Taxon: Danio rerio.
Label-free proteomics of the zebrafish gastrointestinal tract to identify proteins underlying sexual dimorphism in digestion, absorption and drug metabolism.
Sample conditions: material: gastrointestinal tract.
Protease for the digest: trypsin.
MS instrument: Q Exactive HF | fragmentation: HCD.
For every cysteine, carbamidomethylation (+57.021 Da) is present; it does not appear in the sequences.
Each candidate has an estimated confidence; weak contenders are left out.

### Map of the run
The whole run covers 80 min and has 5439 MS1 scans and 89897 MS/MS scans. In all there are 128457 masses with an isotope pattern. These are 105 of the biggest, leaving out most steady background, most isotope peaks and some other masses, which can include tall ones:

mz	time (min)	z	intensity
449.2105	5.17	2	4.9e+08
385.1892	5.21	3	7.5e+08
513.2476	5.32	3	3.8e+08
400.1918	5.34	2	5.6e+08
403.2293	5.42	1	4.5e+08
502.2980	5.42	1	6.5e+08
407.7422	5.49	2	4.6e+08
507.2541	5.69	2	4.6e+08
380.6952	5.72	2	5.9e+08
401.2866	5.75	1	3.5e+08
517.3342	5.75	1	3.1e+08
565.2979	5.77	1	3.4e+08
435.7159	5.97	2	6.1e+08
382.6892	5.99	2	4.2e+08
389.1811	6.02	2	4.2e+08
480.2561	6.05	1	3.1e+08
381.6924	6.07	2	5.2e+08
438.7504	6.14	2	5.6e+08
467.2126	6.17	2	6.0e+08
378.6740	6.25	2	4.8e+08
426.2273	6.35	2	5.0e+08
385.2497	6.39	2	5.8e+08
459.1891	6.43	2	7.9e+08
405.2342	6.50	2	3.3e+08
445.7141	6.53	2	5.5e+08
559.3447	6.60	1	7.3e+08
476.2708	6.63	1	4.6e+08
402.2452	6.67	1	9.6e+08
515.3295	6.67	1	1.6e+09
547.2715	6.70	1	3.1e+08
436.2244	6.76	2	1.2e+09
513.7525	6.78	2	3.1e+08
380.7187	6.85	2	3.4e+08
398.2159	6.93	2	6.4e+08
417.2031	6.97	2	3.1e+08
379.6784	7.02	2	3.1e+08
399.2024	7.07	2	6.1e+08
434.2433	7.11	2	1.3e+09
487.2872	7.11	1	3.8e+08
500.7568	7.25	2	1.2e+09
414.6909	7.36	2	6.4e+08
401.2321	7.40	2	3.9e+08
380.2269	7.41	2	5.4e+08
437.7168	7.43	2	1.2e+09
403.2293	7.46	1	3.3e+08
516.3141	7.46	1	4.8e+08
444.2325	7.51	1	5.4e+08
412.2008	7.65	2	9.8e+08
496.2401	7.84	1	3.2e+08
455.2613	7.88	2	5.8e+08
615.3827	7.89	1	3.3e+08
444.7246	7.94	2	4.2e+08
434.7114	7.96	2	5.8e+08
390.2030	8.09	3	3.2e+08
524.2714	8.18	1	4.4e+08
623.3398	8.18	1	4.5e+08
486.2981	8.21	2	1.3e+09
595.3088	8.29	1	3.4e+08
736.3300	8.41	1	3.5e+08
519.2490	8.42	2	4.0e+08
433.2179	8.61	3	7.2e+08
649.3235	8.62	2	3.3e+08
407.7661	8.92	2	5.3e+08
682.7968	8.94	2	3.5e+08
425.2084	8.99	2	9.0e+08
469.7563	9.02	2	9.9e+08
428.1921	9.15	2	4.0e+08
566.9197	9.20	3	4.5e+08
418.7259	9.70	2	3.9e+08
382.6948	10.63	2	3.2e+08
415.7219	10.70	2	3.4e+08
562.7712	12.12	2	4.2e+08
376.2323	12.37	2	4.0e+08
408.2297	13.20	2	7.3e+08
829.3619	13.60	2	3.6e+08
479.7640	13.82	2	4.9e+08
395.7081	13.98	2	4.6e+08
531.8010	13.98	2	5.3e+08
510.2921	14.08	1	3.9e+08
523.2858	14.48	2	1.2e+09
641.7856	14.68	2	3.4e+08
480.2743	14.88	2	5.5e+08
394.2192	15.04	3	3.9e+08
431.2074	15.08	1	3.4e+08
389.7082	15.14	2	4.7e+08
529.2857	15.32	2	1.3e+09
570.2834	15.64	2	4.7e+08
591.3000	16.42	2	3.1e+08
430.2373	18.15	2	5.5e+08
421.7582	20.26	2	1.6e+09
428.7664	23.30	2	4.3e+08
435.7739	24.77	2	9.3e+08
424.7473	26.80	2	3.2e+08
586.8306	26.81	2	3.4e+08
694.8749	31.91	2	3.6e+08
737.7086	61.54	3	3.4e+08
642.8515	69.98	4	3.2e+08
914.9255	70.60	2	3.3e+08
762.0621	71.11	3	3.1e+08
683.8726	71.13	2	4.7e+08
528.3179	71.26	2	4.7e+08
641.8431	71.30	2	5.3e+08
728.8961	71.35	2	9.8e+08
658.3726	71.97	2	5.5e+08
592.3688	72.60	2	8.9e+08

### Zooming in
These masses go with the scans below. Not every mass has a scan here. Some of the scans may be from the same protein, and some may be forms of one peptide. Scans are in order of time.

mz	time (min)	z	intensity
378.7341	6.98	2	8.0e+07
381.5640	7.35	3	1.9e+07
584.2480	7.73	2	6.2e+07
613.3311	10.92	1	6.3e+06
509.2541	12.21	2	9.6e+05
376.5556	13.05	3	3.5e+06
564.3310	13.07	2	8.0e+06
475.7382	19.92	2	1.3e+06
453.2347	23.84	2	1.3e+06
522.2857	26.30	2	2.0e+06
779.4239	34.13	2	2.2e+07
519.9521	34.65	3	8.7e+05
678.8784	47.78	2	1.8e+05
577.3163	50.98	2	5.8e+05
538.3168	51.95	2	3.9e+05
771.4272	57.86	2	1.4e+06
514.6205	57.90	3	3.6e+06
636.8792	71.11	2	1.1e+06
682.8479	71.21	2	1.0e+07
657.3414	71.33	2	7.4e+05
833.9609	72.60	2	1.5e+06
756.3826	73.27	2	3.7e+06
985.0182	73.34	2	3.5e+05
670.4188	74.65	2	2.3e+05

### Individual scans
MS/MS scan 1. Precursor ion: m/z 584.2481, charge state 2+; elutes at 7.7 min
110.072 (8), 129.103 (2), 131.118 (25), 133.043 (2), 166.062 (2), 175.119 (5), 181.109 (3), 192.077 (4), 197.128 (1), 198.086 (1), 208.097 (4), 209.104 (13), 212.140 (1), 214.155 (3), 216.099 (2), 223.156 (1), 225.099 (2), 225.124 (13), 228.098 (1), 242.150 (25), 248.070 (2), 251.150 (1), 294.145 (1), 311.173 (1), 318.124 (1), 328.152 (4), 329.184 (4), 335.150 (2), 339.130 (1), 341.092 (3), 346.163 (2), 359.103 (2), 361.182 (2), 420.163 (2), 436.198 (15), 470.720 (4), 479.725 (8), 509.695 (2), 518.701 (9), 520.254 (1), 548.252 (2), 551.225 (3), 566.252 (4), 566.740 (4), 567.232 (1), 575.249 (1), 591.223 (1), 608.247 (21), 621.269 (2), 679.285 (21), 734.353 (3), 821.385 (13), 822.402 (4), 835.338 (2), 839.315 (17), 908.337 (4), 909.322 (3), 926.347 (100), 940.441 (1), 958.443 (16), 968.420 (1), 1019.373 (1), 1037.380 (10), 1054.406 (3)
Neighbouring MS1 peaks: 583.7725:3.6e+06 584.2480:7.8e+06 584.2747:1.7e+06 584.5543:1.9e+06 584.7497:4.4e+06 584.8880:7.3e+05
Top candidate: LQSCAGDTCR (prob. 0.99)
Protein: N-acetylglucosamine-6-sulfatase (gnsb, A0A0R4IMG2)
Fragment matches:
  175.119 y1
  335.150 y2
  436.198 y3
  551.225 y4
  608.247 y5
  679.285 y6
  839.315 y7
  420.163 y7^2
  926.347 y8
  1054.406 y9
  242.150 b2
  329.184 b3
  318.124 y2-NH3
  591.223 y5-NH3
  908.337 y8-H2O
  909.322 y8-NH3
  1037.380 y9-NH3
  518.701 y9-H2O^2
  225.124 b2-NH3
  311.173 b3-H2O
  214.155 a2
  575.249 prec-H2O^2
  198.086 internal QS-H2O
  216.099 internal QS
  248.070 internal SC
  133.043 immonium C(cam)

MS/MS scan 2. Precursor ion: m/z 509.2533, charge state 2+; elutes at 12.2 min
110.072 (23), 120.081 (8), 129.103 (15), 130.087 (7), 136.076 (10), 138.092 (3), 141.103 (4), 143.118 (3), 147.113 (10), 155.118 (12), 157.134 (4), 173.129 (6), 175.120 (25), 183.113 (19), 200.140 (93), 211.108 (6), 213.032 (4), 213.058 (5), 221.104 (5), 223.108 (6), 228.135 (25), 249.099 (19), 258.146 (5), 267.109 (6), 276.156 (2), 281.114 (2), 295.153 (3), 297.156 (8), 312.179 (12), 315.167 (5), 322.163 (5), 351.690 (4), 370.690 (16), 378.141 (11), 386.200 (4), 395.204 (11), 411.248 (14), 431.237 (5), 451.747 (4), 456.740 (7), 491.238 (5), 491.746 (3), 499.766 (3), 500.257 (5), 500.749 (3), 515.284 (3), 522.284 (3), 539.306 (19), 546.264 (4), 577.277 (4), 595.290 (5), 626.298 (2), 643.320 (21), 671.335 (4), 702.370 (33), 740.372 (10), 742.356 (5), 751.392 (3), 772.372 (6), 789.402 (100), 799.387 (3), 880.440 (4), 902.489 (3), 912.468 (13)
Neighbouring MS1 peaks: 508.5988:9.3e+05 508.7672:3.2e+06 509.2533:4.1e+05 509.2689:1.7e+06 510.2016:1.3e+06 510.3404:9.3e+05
Top candidate: HENTLFEK (prob. 0.75) or anything else (prob. 0.25)
Protein: Interferon-induced very large GTPase 1 (LOC137490039, A0AC58J0N6), if the peptide is right
Fragment matches:
  147.113 y1
  276.156 y2
  751.392 y6
  880.440 y7
  267.109 b2
  595.290 b5
  742.356 b6
  129.103 y1-H2O
  130.087 y1-NH3
  258.146 y2-H2O
  249.099 b2-H2O
  577.277 b5-H2O
  500.257 prec-H2O^2
  500.749 prec-NH3^2
  110.072 immonium H
  120.081 immonium F

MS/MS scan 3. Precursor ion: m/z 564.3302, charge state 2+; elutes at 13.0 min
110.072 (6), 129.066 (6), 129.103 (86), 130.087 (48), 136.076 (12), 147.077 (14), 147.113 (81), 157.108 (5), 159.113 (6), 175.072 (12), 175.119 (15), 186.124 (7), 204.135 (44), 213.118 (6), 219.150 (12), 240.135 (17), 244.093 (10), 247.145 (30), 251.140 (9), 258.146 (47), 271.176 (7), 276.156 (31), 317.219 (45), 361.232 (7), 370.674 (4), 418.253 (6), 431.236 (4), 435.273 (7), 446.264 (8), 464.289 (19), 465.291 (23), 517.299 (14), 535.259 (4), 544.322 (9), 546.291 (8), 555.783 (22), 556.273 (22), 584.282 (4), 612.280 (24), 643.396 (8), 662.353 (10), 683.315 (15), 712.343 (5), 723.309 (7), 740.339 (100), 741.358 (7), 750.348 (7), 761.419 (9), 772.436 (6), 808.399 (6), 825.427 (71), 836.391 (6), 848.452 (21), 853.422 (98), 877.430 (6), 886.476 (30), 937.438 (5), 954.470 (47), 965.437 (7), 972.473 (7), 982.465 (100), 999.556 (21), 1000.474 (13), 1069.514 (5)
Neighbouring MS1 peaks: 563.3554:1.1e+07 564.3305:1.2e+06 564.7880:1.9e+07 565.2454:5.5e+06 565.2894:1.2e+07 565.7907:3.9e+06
Top candidate: KLNEVLQQR (prob. 0.85) or anything else (prob. 0.15)
Protein: Interferon-induced very large GTPase 1 (LOC137490039, A0AC58J0N6)
Fragment matches:
  175.119 y1
  431.236 y3
  544.322 y4
  643.396 y5
  772.436 y6
  886.476 y7
  999.556 y8
  157.108 y1-H2O

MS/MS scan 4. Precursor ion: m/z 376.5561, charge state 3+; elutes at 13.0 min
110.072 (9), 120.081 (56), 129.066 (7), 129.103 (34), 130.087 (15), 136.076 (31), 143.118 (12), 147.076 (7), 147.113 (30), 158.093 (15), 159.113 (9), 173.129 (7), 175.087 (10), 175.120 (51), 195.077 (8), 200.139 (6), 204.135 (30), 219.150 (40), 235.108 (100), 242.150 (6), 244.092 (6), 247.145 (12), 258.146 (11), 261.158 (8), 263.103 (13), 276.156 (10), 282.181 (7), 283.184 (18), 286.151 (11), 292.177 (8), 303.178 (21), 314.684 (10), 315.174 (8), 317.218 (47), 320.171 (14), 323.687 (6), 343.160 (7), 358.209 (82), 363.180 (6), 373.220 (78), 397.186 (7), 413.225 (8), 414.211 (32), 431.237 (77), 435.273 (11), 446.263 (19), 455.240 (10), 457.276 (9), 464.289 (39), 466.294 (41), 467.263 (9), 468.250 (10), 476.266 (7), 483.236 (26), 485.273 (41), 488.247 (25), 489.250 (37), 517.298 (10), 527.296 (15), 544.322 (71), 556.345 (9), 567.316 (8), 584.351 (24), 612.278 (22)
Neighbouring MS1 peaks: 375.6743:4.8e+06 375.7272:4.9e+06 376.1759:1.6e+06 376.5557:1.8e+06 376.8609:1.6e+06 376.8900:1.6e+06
Same neutral mass as scan 3, in a different charge state and at about the same time. The peaks in common include that scan's y1, y3 and y4.
Top candidate: KLNEVLQQR (prob. 0.99)
Protein: Interferon-induced very large GTPase 1 (LOC137490039, A0AC58J0N6)
Fragment matches:
  175.120 y1
  303.178 y2
  431.237 y3
  544.322 y4
  485.273 b4
  158.093 y1-NH3
  286.151 y2-NH3
  413.225 y3-H2O
  414.211 y3-NH3
  527.296 y4-NH3
  467.263 b4-H2O
  468.250 b4-NH3
  567.316 b5-NH3
  457.276 a4
  343.160 internal NEV

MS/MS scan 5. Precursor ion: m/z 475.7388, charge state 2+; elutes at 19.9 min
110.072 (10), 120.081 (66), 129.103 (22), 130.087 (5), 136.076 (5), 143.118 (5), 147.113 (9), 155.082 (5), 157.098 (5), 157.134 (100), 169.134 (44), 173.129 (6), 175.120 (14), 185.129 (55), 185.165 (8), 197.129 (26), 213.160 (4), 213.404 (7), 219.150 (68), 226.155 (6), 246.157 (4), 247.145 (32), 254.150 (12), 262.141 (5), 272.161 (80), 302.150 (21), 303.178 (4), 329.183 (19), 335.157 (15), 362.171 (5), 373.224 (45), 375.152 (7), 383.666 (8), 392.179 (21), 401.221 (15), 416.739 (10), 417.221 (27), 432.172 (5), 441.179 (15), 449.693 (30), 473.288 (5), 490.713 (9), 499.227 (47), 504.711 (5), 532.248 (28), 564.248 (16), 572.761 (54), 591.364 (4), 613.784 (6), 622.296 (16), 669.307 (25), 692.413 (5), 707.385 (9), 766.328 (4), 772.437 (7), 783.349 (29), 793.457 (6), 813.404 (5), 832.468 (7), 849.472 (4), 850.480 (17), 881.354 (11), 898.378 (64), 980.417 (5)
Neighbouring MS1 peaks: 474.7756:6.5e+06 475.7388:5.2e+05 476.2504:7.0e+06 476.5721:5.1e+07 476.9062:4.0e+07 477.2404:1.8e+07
Top candidate: NESFLNAR (prob. 0.70) or anything else (prob. 0.30)
Protein: Uncharacterized protein isoform X1 (zgc:136872, A0AC58HNJ4), if the peptide is right
Fragment matches:
  175.120 y1
  246.157 y2
  473.288 y4
  707.385 y6
  120.081 immonium F
Probably co-isolated: ALVFVDNHDNQR [z=3] - b2 185.129, y2 303.178, y3 417.221, y4 532.248, y5 669.307, y6 783.349, y7 898.378

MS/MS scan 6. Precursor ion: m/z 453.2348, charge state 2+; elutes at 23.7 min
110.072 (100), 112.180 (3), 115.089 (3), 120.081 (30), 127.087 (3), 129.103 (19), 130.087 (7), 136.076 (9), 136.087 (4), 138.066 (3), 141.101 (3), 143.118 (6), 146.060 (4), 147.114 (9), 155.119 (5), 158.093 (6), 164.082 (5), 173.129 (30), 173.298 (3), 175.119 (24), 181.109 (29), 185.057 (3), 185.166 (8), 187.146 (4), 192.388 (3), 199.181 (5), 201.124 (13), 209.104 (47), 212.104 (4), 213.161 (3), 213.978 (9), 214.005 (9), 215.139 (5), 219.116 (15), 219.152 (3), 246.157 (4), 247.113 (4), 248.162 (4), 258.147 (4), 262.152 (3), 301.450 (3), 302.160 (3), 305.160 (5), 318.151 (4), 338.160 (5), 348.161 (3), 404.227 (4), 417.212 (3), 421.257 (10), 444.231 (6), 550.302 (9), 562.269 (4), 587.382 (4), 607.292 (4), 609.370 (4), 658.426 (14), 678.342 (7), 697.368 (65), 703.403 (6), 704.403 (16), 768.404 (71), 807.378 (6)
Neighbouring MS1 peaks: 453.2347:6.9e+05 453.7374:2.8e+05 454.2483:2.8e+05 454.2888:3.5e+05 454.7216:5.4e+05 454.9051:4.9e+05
Top candidate: HAFEVFR (prob. 0.99)
Protein: Cullin-3A (cul3a, F6NVK8)
Fragment matches:
  175.119 y1
  421.257 y3
  550.302 y4
  697.368 y5
  768.404 y6
  209.104 b2
  158.093 y1-NH3
  305.160 y2-NH3
  404.227 y3-NH3
  338.160 b3-H2O
  181.109 a2
  444.231 prec-H2O^2
  110.072 immonium H
  120.081 immonium F

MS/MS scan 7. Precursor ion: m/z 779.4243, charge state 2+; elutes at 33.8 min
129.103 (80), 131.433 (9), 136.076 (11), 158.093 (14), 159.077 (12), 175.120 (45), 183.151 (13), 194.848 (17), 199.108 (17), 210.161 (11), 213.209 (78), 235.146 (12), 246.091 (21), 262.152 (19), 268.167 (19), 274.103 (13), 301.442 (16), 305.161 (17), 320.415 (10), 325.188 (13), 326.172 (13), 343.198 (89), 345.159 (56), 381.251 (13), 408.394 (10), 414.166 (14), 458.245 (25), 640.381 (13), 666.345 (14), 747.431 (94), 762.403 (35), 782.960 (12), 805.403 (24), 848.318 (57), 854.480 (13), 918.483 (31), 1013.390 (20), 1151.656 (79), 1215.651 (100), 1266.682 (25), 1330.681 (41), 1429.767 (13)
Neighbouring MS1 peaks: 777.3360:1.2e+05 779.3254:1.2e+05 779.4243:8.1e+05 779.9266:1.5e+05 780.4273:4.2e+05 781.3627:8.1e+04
Top candidate: KVDPSLLQIM[Oxidation]NQR (prob. 0.99)
Protein: N-acetylglucosamine-6-sulfatase (gnsb, A0A0R4IMG2)
Fragment matches:
  175.120 y1
  805.403 y6
  918.483 y7
  1215.651 y10
  1330.681 y11
  343.198 b3
  158.093 y1-NH3
  854.480 y7-CH4SO
  1151.656 y10-CH4SO
  1266.682 y11-CH4SO
  210.161 b2-H2O
  325.188 b3-H2O
  326.172 b3-NH3
  747.431 prec-CH4SO^2

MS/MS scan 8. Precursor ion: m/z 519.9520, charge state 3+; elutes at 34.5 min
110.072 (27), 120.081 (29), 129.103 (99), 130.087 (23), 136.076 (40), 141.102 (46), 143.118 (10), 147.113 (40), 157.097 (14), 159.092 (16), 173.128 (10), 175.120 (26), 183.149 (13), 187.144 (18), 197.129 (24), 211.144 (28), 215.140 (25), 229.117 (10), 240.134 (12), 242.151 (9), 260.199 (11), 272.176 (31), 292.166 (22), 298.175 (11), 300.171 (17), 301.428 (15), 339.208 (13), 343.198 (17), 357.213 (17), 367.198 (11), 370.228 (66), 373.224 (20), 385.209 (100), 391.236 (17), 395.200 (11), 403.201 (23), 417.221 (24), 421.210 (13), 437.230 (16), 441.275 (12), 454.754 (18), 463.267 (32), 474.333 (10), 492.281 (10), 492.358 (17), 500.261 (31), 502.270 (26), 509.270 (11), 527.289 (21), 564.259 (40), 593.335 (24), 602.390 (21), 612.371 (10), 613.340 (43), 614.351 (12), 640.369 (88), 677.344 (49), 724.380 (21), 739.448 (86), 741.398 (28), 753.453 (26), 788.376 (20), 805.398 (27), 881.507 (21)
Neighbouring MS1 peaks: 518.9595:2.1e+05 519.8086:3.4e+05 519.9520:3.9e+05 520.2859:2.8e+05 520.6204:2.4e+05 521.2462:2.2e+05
The same neutral mass as scan 7, at another charge. Shared peaks include scan 7's b3, y1 and y6.
Top candidate: KVDPSLLQIM[Oxidation]NQR (prob. 0.99)
Protein: N-acetylglucosamine-6-sulfatase (gnsb, A0A0R4IMG2)
Fragment matches:
  175.120 y1
  417.221 y3
  564.259 y4
  677.344 y5
  805.398 y6
  403.201 y6^2
  343.198 b3
  527.289 b5
  640.369 b6
  753.453 b7
  881.507 b8
  500.261 y4-CH4SO
  613.340 y5-CH4SO
  741.398 y6-CH4SO
  788.376 y6-NH3
  211.144 b2-NH3
  509.270 b5-H2O
  612.371 a6
  298.175 internal PSL
  502.270 internal LQIM[Oxidation]

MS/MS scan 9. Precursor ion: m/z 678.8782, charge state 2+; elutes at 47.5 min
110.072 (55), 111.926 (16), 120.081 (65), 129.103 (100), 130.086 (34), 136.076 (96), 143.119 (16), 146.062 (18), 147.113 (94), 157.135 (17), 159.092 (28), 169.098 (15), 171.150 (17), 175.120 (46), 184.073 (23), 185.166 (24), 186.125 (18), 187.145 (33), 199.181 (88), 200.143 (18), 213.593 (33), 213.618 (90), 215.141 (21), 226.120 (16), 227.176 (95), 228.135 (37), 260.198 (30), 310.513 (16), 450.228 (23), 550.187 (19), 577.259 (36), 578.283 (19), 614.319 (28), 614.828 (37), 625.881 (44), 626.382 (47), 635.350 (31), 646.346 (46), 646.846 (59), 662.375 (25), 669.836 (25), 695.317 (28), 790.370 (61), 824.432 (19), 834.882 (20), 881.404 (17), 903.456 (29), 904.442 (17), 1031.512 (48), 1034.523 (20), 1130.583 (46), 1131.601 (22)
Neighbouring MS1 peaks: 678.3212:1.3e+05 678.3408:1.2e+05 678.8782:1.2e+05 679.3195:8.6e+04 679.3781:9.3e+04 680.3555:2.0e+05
Top candidate: LLVQLNVGDGSNK (prob. 0.99)
Protein: Collagen alpha-6(VI) chain (col6a4a, A0AB32TBZ3)
Fragment matches:
  147.113 y1
  577.259 y6
  790.370 y8
  903.456 y9
  1031.512 y10
  1130.583 y11
  227.176 b2
  129.103 y1-H2O
  130.086 y1-NH3
  199.181 a2

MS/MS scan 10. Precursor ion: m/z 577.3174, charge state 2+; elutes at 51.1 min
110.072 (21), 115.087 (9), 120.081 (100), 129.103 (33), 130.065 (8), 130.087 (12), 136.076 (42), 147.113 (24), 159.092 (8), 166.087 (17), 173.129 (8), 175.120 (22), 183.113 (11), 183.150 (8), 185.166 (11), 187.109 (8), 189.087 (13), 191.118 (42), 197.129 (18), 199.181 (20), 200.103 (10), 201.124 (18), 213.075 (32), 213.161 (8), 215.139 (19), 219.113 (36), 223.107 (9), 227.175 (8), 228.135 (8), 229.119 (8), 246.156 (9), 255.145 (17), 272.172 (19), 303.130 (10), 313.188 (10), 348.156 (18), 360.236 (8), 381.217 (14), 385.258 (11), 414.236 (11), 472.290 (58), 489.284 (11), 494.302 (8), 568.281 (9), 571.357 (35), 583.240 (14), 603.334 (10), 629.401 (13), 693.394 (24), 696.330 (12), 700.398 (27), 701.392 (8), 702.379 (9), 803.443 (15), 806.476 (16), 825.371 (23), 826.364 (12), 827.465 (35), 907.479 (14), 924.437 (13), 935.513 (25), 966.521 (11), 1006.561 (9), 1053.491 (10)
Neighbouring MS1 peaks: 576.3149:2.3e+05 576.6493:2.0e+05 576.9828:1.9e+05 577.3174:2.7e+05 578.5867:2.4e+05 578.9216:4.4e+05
Top candidate: FAELAQIYAK (prob. 0.99)
Protein: Omega-amidase NIT2 (nit2, Q4VBV9)
Fragment matches:
  147.113 y1
  381.217 y3
  494.302 y4
  693.394 y6
  806.476 y7
  935.513 y8
  1006.561 y9
  219.113 b2
  348.156 b3
  129.103 y1-H2O
  130.087 y1-NH3
  201.124 y2-NH3
  191.118 a2
  313.188 internal LAQ
  120.081 immonium F
  136.076 immonium Y

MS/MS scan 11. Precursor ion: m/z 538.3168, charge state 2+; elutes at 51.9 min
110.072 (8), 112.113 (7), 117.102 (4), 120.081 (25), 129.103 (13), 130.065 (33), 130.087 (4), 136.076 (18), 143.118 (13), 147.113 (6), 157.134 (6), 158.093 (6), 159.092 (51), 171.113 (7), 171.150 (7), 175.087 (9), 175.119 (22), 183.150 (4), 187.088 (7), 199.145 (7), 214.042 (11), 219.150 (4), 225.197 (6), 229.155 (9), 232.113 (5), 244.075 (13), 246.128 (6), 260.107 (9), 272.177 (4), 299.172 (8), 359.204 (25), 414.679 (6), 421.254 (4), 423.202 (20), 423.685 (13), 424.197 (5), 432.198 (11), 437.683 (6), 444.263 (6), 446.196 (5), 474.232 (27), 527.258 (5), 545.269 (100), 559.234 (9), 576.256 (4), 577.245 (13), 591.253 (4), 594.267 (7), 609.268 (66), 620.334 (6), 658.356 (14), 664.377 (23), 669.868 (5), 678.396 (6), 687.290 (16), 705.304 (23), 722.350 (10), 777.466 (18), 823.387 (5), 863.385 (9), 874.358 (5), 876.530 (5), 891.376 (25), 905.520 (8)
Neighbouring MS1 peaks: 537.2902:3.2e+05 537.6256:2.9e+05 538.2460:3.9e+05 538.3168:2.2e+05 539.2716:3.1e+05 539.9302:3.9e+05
Top candidate: AVQLGSVFVR (prob. 0.99)
Protein: Constitutive coactivator of peroxisome proliferator-activated receptor gamma isoform X1 (fam120b, A0A8M2BGU7)
Fragment matches:
  175.119 y1
  421.254 y3
  664.377 y6
  777.466 y7
  905.520 y8
  171.113 b2
  299.172 b3
  158.093 y1-NH3
  444.263 y8-H2O^2
  143.118 a2
  120.081 immonium F

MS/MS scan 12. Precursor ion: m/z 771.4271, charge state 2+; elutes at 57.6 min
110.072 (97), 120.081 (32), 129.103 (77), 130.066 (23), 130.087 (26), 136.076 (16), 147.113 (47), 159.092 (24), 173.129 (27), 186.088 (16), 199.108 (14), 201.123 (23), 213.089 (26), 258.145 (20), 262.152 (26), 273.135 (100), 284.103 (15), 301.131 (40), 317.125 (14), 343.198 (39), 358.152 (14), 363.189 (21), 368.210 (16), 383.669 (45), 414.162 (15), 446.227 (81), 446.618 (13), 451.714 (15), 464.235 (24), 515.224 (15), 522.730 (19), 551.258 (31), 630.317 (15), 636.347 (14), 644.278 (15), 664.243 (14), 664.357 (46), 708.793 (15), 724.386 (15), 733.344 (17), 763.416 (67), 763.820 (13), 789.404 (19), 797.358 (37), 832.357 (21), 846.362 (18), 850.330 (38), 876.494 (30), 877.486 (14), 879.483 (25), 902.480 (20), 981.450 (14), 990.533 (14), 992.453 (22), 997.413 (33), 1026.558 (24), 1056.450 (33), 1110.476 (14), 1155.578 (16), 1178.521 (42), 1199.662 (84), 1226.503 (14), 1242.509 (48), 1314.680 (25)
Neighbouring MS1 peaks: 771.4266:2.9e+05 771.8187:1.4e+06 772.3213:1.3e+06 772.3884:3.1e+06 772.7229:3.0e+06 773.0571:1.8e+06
Compared with scan 7, this peptide measures about 15.99 Da lighter. Recurring here: that scan's b3. Moved by the same mass: that scan's y6 to 789.404, y7 to 902.480, y10 to 1199.662, y11 to 1314.680.
Top candidate: KVDPSLLQIMNQR (prob. 0.90)
Protein: N-acetylglucosamine-6-sulfatase (gnsb, A0A0R4IMG2)
Fragment matches:
  789.404 y6
  902.480 y7
  1199.662 y10
  1314.680 y11
  343.198 b3

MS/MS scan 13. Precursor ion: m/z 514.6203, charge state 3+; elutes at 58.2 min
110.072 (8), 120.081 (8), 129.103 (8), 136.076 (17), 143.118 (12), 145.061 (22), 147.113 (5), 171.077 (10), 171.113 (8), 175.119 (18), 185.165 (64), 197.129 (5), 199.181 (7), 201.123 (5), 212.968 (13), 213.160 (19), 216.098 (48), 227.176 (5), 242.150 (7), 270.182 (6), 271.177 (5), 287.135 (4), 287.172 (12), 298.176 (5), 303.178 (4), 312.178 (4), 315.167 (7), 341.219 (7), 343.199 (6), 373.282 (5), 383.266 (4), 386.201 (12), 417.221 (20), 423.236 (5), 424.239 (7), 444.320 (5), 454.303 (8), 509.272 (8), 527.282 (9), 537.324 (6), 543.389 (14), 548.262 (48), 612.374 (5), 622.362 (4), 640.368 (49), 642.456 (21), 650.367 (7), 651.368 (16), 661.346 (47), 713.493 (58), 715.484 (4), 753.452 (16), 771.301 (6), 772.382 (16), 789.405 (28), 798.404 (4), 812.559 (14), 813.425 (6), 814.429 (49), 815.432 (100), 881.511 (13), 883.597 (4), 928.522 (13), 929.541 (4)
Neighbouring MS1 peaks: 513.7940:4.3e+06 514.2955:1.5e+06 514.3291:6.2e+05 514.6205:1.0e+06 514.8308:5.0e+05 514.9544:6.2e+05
Against scan 7, the neutral mass is about 15.99 Da lighter. Shared peaks include scan 7's b3 and y1. Moved by the same mass: scan 7's y6 to 789.405.
Top candidate: KVDPSLLQIMNQR (prob. 0.99)
Protein: N-acetylglucosamine-6-sulfatase (gnsb, A0A0R4IMG2)
Fragment matches:
  175.119 y1
  303.178 y2
  417.221 y3
  548.262 y4
  661.346 y5
  789.405 y6
  343.199 b3
  527.282 b5
  640.368 b6
  753.452 b7
  881.511 b8
  772.382 y6-NH3
  509.272 b5-H2O
  622.362 b6-H2O
  612.374 a6
  298.176 internal PSL

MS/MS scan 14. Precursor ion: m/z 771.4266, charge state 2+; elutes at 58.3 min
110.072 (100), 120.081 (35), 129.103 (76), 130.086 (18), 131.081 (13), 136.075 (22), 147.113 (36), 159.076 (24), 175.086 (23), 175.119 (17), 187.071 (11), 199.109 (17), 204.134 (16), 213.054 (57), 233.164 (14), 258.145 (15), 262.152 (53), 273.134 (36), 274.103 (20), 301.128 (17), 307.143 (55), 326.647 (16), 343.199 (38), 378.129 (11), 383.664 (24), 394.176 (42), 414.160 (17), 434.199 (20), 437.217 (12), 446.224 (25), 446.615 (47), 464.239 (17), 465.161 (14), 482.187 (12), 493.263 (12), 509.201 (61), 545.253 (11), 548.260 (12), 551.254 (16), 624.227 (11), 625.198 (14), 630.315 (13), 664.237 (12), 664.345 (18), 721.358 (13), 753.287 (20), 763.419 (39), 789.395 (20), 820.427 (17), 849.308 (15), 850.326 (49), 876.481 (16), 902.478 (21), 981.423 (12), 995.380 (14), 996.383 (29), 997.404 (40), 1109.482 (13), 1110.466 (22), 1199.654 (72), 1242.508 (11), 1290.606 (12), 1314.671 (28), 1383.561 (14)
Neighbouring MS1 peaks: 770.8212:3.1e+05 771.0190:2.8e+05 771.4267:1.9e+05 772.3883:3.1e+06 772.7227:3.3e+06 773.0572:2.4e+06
The same neutral mass as scan 13, at another charge and at about the same time. The peaks in common include that scan's b3, y1, y4 and y6.
Top candidate: KVDPSLLQIMNQR (prob. 0.90)
Protein: N-acetylglucosamine-6-sulfatase (gnsb, A0A0R4IMG2)
Fragment matches:
  175.119 y1
  548.260 y4
  789.395 y6
  902.478 y7
  1199.654 y10
  1314.671 y11
  343.199 b3

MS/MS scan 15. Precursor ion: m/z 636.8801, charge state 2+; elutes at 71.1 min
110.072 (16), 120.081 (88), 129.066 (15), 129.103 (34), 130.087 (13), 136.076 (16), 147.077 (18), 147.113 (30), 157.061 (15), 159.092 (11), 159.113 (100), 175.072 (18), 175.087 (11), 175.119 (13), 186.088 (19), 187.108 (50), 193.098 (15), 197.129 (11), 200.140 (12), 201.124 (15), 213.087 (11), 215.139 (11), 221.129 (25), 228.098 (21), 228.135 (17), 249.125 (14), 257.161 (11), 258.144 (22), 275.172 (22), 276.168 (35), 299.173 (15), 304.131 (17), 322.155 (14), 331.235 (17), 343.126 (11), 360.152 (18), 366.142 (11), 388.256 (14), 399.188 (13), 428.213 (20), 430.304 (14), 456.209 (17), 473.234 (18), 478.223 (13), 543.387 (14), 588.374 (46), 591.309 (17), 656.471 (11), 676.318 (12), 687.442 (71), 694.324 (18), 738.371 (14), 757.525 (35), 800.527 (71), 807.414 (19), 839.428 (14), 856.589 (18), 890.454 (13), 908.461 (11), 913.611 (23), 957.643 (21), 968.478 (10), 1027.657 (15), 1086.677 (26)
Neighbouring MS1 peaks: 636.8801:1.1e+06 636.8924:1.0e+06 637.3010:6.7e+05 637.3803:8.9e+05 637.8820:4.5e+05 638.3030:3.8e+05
Top candidate: SSANLLVSLIQK (prob. 0.99)
Protein: Uncharacterized protein isoform X1 (zgc:136872, A0AC58HNJ4)
Fragment matches:
  147.113 y1
  275.172 y2
  388.256 y3
  588.374 y5
  687.442 y6
  800.527 y7
  913.611 y8
  1027.657 y9
  175.072 b2
  360.152 b4
  473.234 b5
  129.103 y1-H2O
  130.087 y1-NH3
  257.161 y2-H2O
  258.144 y2-NH3
  157.061 b2-H2O
  228.098 b3-H2O
  343.126 b4-NH3
  456.209 b5-NH3
  147.077 a2
  299.173 internal ANL

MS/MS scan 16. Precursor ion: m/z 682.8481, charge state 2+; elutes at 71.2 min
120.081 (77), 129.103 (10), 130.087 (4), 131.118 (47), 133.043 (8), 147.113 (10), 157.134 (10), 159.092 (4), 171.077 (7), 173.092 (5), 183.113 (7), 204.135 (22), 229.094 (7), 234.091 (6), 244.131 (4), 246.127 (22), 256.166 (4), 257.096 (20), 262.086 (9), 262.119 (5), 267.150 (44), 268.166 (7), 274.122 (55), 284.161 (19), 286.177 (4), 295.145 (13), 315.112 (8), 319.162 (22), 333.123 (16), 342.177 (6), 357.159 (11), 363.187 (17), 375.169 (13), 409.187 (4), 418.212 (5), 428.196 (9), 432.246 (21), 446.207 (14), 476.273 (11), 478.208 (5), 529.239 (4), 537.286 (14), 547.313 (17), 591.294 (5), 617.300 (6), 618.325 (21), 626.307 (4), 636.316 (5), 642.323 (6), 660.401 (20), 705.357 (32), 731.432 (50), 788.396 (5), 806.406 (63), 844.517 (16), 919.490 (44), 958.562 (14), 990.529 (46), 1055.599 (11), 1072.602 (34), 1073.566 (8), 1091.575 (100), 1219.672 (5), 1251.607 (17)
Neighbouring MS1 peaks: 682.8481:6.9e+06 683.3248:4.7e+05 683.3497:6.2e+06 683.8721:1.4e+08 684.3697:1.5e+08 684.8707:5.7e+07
Top candidate: ICTALTSWLDGK (prob. 0.99)
Protein: Peptidyl-prolyl cis-trans isomerase (ppiaa, A0A8M1PHT1)
Fragment matches:
  147.113 y1
  204.135 y2
  319.162 y3
  432.246 y4
  618.325 y5
  705.357 y6
  806.406 y7
  919.490 y8
  990.529 y9
  1091.575 y10
  1251.607 y11
  626.307 y11^2
  274.122 b2
  375.169 b3
  446.207 b4
  129.103 y1-H2O
  130.087 y1-NH3
  788.396 y7-H2O
  1073.566 y10-H2O
  537.286 y10-H2O^2
  617.300 y11-H2O^2
  357.159 b3-H2O
  428.196 b4-H2O
  642.323 b6-H2O
  246.127 a2
  418.212 a4
  173.092 internal TA
  234.091 internal CT-CO
  262.086 internal CT
  268.166 internal TAL-H2O
  286.177 internal TAL
  315.112 internal CTA-H2O
  333.123 internal CTA
  133.043 immonium C(cam)
  159.092 immonium W

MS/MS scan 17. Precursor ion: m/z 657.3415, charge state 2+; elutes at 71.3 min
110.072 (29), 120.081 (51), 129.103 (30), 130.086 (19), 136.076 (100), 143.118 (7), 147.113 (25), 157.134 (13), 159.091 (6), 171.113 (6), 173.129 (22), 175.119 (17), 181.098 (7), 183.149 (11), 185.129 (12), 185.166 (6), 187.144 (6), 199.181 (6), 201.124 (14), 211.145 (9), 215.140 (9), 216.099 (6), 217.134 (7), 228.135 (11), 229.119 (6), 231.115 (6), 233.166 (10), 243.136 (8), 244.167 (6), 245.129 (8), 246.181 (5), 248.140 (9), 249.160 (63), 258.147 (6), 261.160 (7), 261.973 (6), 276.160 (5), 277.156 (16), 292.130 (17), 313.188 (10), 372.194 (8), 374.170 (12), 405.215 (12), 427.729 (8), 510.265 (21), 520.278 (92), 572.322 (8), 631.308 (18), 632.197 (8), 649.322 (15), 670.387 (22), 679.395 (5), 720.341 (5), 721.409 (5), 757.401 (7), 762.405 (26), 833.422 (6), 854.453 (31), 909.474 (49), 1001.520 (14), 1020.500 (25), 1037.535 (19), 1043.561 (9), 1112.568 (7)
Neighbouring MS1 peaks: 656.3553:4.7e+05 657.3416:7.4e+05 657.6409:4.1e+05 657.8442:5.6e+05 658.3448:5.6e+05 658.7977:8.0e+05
Top candidate: LYQFLEPFEK (prob. 0.99)
Protein: CCR4-NOT transcription complex subunit 10 (cnot10, E7FA32)
Fragment matches:
  147.113 y1
  520.278 y4
  649.322 y5
  762.405 y6
  909.474 y7
  1037.535 y8
  277.156 b2
  405.215 b3
  129.103 y1-H2O
  130.086 y1-NH3
  258.147 y2-H2O
  631.308 y5-H2O
  510.265 y8-H2O^2
  249.160 a2
  215.140 internal LE-CO
  217.134 internal PF-CO
  233.166 internal FL-CO
  243.136 internal LE
  245.129 internal PF
  261.160 internal FL
  292.130 internal YQ
  374.170 internal EPF
  120.081 immonium F
  136.076 immonium Y

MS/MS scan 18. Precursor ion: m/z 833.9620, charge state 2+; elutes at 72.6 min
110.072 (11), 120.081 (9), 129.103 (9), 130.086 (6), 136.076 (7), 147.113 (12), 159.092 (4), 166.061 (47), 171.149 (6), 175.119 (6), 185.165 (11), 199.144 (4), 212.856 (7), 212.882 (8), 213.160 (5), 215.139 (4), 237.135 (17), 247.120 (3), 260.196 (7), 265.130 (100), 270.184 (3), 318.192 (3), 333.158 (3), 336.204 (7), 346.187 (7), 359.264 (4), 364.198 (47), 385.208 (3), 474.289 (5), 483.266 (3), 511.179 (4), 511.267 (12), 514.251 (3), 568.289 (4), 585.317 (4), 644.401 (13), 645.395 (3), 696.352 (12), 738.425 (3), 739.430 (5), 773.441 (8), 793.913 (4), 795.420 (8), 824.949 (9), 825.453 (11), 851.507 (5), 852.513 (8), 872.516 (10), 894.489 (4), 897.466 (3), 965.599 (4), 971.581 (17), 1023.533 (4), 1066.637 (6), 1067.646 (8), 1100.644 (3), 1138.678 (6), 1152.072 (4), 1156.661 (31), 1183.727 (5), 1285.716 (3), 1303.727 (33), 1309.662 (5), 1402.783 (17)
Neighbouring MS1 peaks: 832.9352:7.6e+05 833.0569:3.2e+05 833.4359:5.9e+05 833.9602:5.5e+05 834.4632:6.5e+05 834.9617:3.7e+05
Top candidate: [Formyl]-HVVFGQVVEGLDVIK (prob. 0.90)
Protein: Peptidyl-prolyl cis-trans isomerase (ppiaa, A0A8M1PHT1)
Fragment matches:
  147.113 y1
  260.196 y2
  359.264 y3
  474.289 y4
  644.401 y6
  773.441 y7
  872.516 y8
  971.581 y9
  1156.661 y11
  1303.727 y12
  1402.783 y13
  166.061 b1
  265.130 b2
  364.198 b3
  511.267 b4
  568.289 b5
  696.352 b6
  795.420 b7
  894.489 b8
  1023.533 b9
  129.103 y1-H2O
  130.086 y1-NH3
  1285.716 y12-H2O
  247.120 b2-H2O
  346.187 b3-H2O
  237.135 a2
  336.204 a3
  824.949 prec-H2O^2
  825.453 prec-NH3^2
  171.149 internal VV-CO
  185.165 internal VI-CO
  199.144 internal VV
  213.160 internal VI
  333.158 internal FGQ
  385.208 internal VVEG
  110.072 immonium H
  120.081 immonium F

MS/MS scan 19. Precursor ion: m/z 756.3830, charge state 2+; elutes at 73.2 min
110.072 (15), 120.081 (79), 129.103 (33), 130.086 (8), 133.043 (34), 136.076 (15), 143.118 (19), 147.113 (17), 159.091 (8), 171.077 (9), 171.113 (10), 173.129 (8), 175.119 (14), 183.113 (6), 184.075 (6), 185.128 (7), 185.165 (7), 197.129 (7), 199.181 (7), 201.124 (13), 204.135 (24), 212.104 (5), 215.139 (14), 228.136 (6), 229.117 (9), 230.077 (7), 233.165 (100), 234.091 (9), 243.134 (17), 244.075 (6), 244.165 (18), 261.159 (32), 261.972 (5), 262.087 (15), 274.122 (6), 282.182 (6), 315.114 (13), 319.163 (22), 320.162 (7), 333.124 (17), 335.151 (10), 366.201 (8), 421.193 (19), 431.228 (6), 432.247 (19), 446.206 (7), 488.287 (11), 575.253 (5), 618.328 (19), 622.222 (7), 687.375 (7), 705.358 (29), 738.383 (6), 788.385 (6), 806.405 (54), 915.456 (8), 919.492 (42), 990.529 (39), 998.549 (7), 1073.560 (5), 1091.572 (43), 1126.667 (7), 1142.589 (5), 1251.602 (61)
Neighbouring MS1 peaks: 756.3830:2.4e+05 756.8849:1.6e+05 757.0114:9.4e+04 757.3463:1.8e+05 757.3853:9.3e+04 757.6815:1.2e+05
Relative to scan 16, the neutral mass is about 147.07 Da heavier. The peaks in common include scan 16's y4, y5, y6, y7, y8, y9, y10 and y11. Moved by the same mass: scan 16's b2 to 421.193 (b3 here).
Top candidate: FICTALTSWLDGK (prob. 0.99)
Protein: Peptidyl-prolyl cis-trans isomerase (ppiaa, A0A8M1PHT1)
Fragment matches:
  147.113 y1
  204.135 y2
  319.163 y3
  432.247 y4
  618.328 y5
  705.358 y6
  806.405 y7
  919.492 y8
  990.529 y9
  1091.572 y10
  1251.602 y11
  261.159 b2
  421.193 b3
  129.103 y1-H2O
  130.086 y1-NH3
  788.385 y7-H2O
  1073.560 y10-H2O
  233.165 a2
  185.128 internal AL
  197.129 internal LT-H2O
  201.124 internal LD-CO
  215.139 internal LT
  229.117 internal LD
  234.091 internal CT-CO
  244.075 internal CT-H2O
  262.087 internal CT
  274.122 internal IC
  315.114 internal CTA-H2O
  333.124 internal CTA
  446.206 internal ICTA
  120.081 immonium F
  133.043 immonium C(cam)
  159.091 immonium W

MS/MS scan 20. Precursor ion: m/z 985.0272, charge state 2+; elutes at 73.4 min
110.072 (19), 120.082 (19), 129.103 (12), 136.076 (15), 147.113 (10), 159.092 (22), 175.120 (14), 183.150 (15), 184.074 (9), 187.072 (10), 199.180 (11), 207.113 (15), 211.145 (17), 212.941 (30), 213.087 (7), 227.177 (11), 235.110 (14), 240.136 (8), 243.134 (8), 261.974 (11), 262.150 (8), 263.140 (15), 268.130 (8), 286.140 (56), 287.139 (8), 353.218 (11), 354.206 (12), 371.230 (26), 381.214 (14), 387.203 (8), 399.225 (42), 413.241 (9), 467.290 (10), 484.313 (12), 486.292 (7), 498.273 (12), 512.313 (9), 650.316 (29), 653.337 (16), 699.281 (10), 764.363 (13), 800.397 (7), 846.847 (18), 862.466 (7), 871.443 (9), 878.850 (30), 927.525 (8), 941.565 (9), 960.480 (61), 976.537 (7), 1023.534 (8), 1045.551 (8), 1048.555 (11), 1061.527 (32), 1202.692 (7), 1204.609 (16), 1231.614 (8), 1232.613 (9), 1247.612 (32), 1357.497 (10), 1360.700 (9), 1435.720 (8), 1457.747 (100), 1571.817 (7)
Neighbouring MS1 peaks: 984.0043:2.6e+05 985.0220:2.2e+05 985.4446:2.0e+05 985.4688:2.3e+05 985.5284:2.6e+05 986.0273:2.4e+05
Top candidate: EGVILPIWTPVNPSFGDK (prob. 0.99)
Protein: Sodium calcium exchanger 1h (slc8a1a, Q32SG8)
Fragment matches:
  147.113 y1
  650.316 y6
  764.363 y7
  960.480 y9
  1061.527 y10
  1247.612 y11
  1360.700 y12
  1457.747 y13
  187.072 b2
  286.140 b3
  399.225 b4
  512.313 b5
  129.103 y1-H2O
  268.130 b3-H2O
  381.214 b4-H2O
  371.230 a4
  484.313 a5
  183.150 internal LP-CO
  199.180 internal IL-CO
  207.113 internal SF-CO
  211.145 internal LP
  227.177 internal IL
  235.110 internal SF
  498.273 internal PIWT
  120.082 immonium F
  159.092 immonium W

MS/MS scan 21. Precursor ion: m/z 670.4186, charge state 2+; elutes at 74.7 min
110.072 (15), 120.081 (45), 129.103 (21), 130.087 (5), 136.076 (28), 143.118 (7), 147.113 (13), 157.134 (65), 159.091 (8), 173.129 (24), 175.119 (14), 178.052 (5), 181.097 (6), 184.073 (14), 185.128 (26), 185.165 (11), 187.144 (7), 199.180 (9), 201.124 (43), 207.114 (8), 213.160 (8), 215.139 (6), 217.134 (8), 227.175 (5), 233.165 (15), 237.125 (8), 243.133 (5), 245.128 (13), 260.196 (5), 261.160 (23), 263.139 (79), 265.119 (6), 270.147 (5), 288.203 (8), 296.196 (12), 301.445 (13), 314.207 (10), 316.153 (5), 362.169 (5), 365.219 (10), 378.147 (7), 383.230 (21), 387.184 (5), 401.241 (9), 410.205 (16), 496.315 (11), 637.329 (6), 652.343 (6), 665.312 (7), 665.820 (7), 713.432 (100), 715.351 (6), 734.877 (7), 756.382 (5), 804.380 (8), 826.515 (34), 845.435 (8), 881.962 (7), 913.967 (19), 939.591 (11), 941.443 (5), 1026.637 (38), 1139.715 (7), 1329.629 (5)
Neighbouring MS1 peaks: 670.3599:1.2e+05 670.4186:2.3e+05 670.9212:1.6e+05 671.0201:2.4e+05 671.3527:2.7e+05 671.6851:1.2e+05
Top candidate: SLISLLPSILQR (prob. 0.99)
Protein: Alpha-ketoglutarate-dependent dioxygenase FTO isoform X1 (fto, A0AC58G545)
Fragment matches:
  175.119 y1
  713.432 y6
  826.515 y7
  939.591 y8
  1026.637 y9
  1139.715 y10
  201.124 b2
  314.207 b3
  401.241 b4
  296.196 b3-H2O
  383.230 b4-H2O
  496.315 b5-H2O
  173.129 a2

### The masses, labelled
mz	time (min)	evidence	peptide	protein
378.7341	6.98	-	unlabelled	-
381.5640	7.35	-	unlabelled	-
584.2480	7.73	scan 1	LQSCAGDTCR	gnsb
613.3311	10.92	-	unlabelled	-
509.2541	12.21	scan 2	HENTLFEK (uncertain)	Interferon-induced very large GTPase 1 (A0AC58J0N6), if the peptide is right
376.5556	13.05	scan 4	KLNEVLQQR	Interferon-induced very large GTPase 1 (A0AC58J0N6)
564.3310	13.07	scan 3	KLNEVLQQR	Interferon-induced very large GTPase 1 (A0AC58J0N6)
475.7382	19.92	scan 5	NESFLNAR (uncertain)	Uncharacterized protein isoform X1 (A0AC58HNJ4), if the peptide is right
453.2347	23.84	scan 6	HAFEVFR	cul3a
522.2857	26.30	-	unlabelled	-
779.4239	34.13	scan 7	KVDPSLLQIM[Oxidation]NQR	gnsb
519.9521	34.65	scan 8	KVDPSLLQIM[Oxidation]NQR	gnsb
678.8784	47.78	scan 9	LLVQLNVGDGSNK	col6a4a
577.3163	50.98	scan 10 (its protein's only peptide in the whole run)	FAELAQIYAK	nit2 (rests on one peptide)
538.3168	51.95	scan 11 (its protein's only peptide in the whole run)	AVQLGSVFVR	fam120b (rests on one peptide)
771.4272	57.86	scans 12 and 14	KVDPSLLQIMNQR	gnsb
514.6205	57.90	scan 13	KVDPSLLQIMNQR	gnsb
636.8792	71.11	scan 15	SSANLLVSLIQK	Uncharacterized protein isoform X1 (A0AC58HNJ4)
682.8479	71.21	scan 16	ICTALTSWLDGK	ppiaa
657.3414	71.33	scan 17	LYQFLEPFEK	cnot10
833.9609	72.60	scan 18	[Formyl]-HVVFGQVVEGLDVIK	ppiaa
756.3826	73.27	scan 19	FICTALTSWLDGK	ppiaa
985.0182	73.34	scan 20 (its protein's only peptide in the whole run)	EGVILPIWTPVNPSFGDK	slc8a1a (rests on one peptide)
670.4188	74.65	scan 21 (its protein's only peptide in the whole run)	SLISLLPSILQR	fto (rests on one peptide)

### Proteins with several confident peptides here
- Scans 1, 7, 8, 12, 13 and 14: 2 peptides of N-acetylglucosamine-6-sulfatase (gnsb, A0A0R4IMG2). These scans cover residues 479-491 and 495-504 of its 507 residues.
- Scans 16, 18 and 19: 3 peptides of Peptidyl-prolyl cis-trans isomerase (ppiaa, A0A8M1PHT1). These scans cover residues 113-140 of its 164 residues.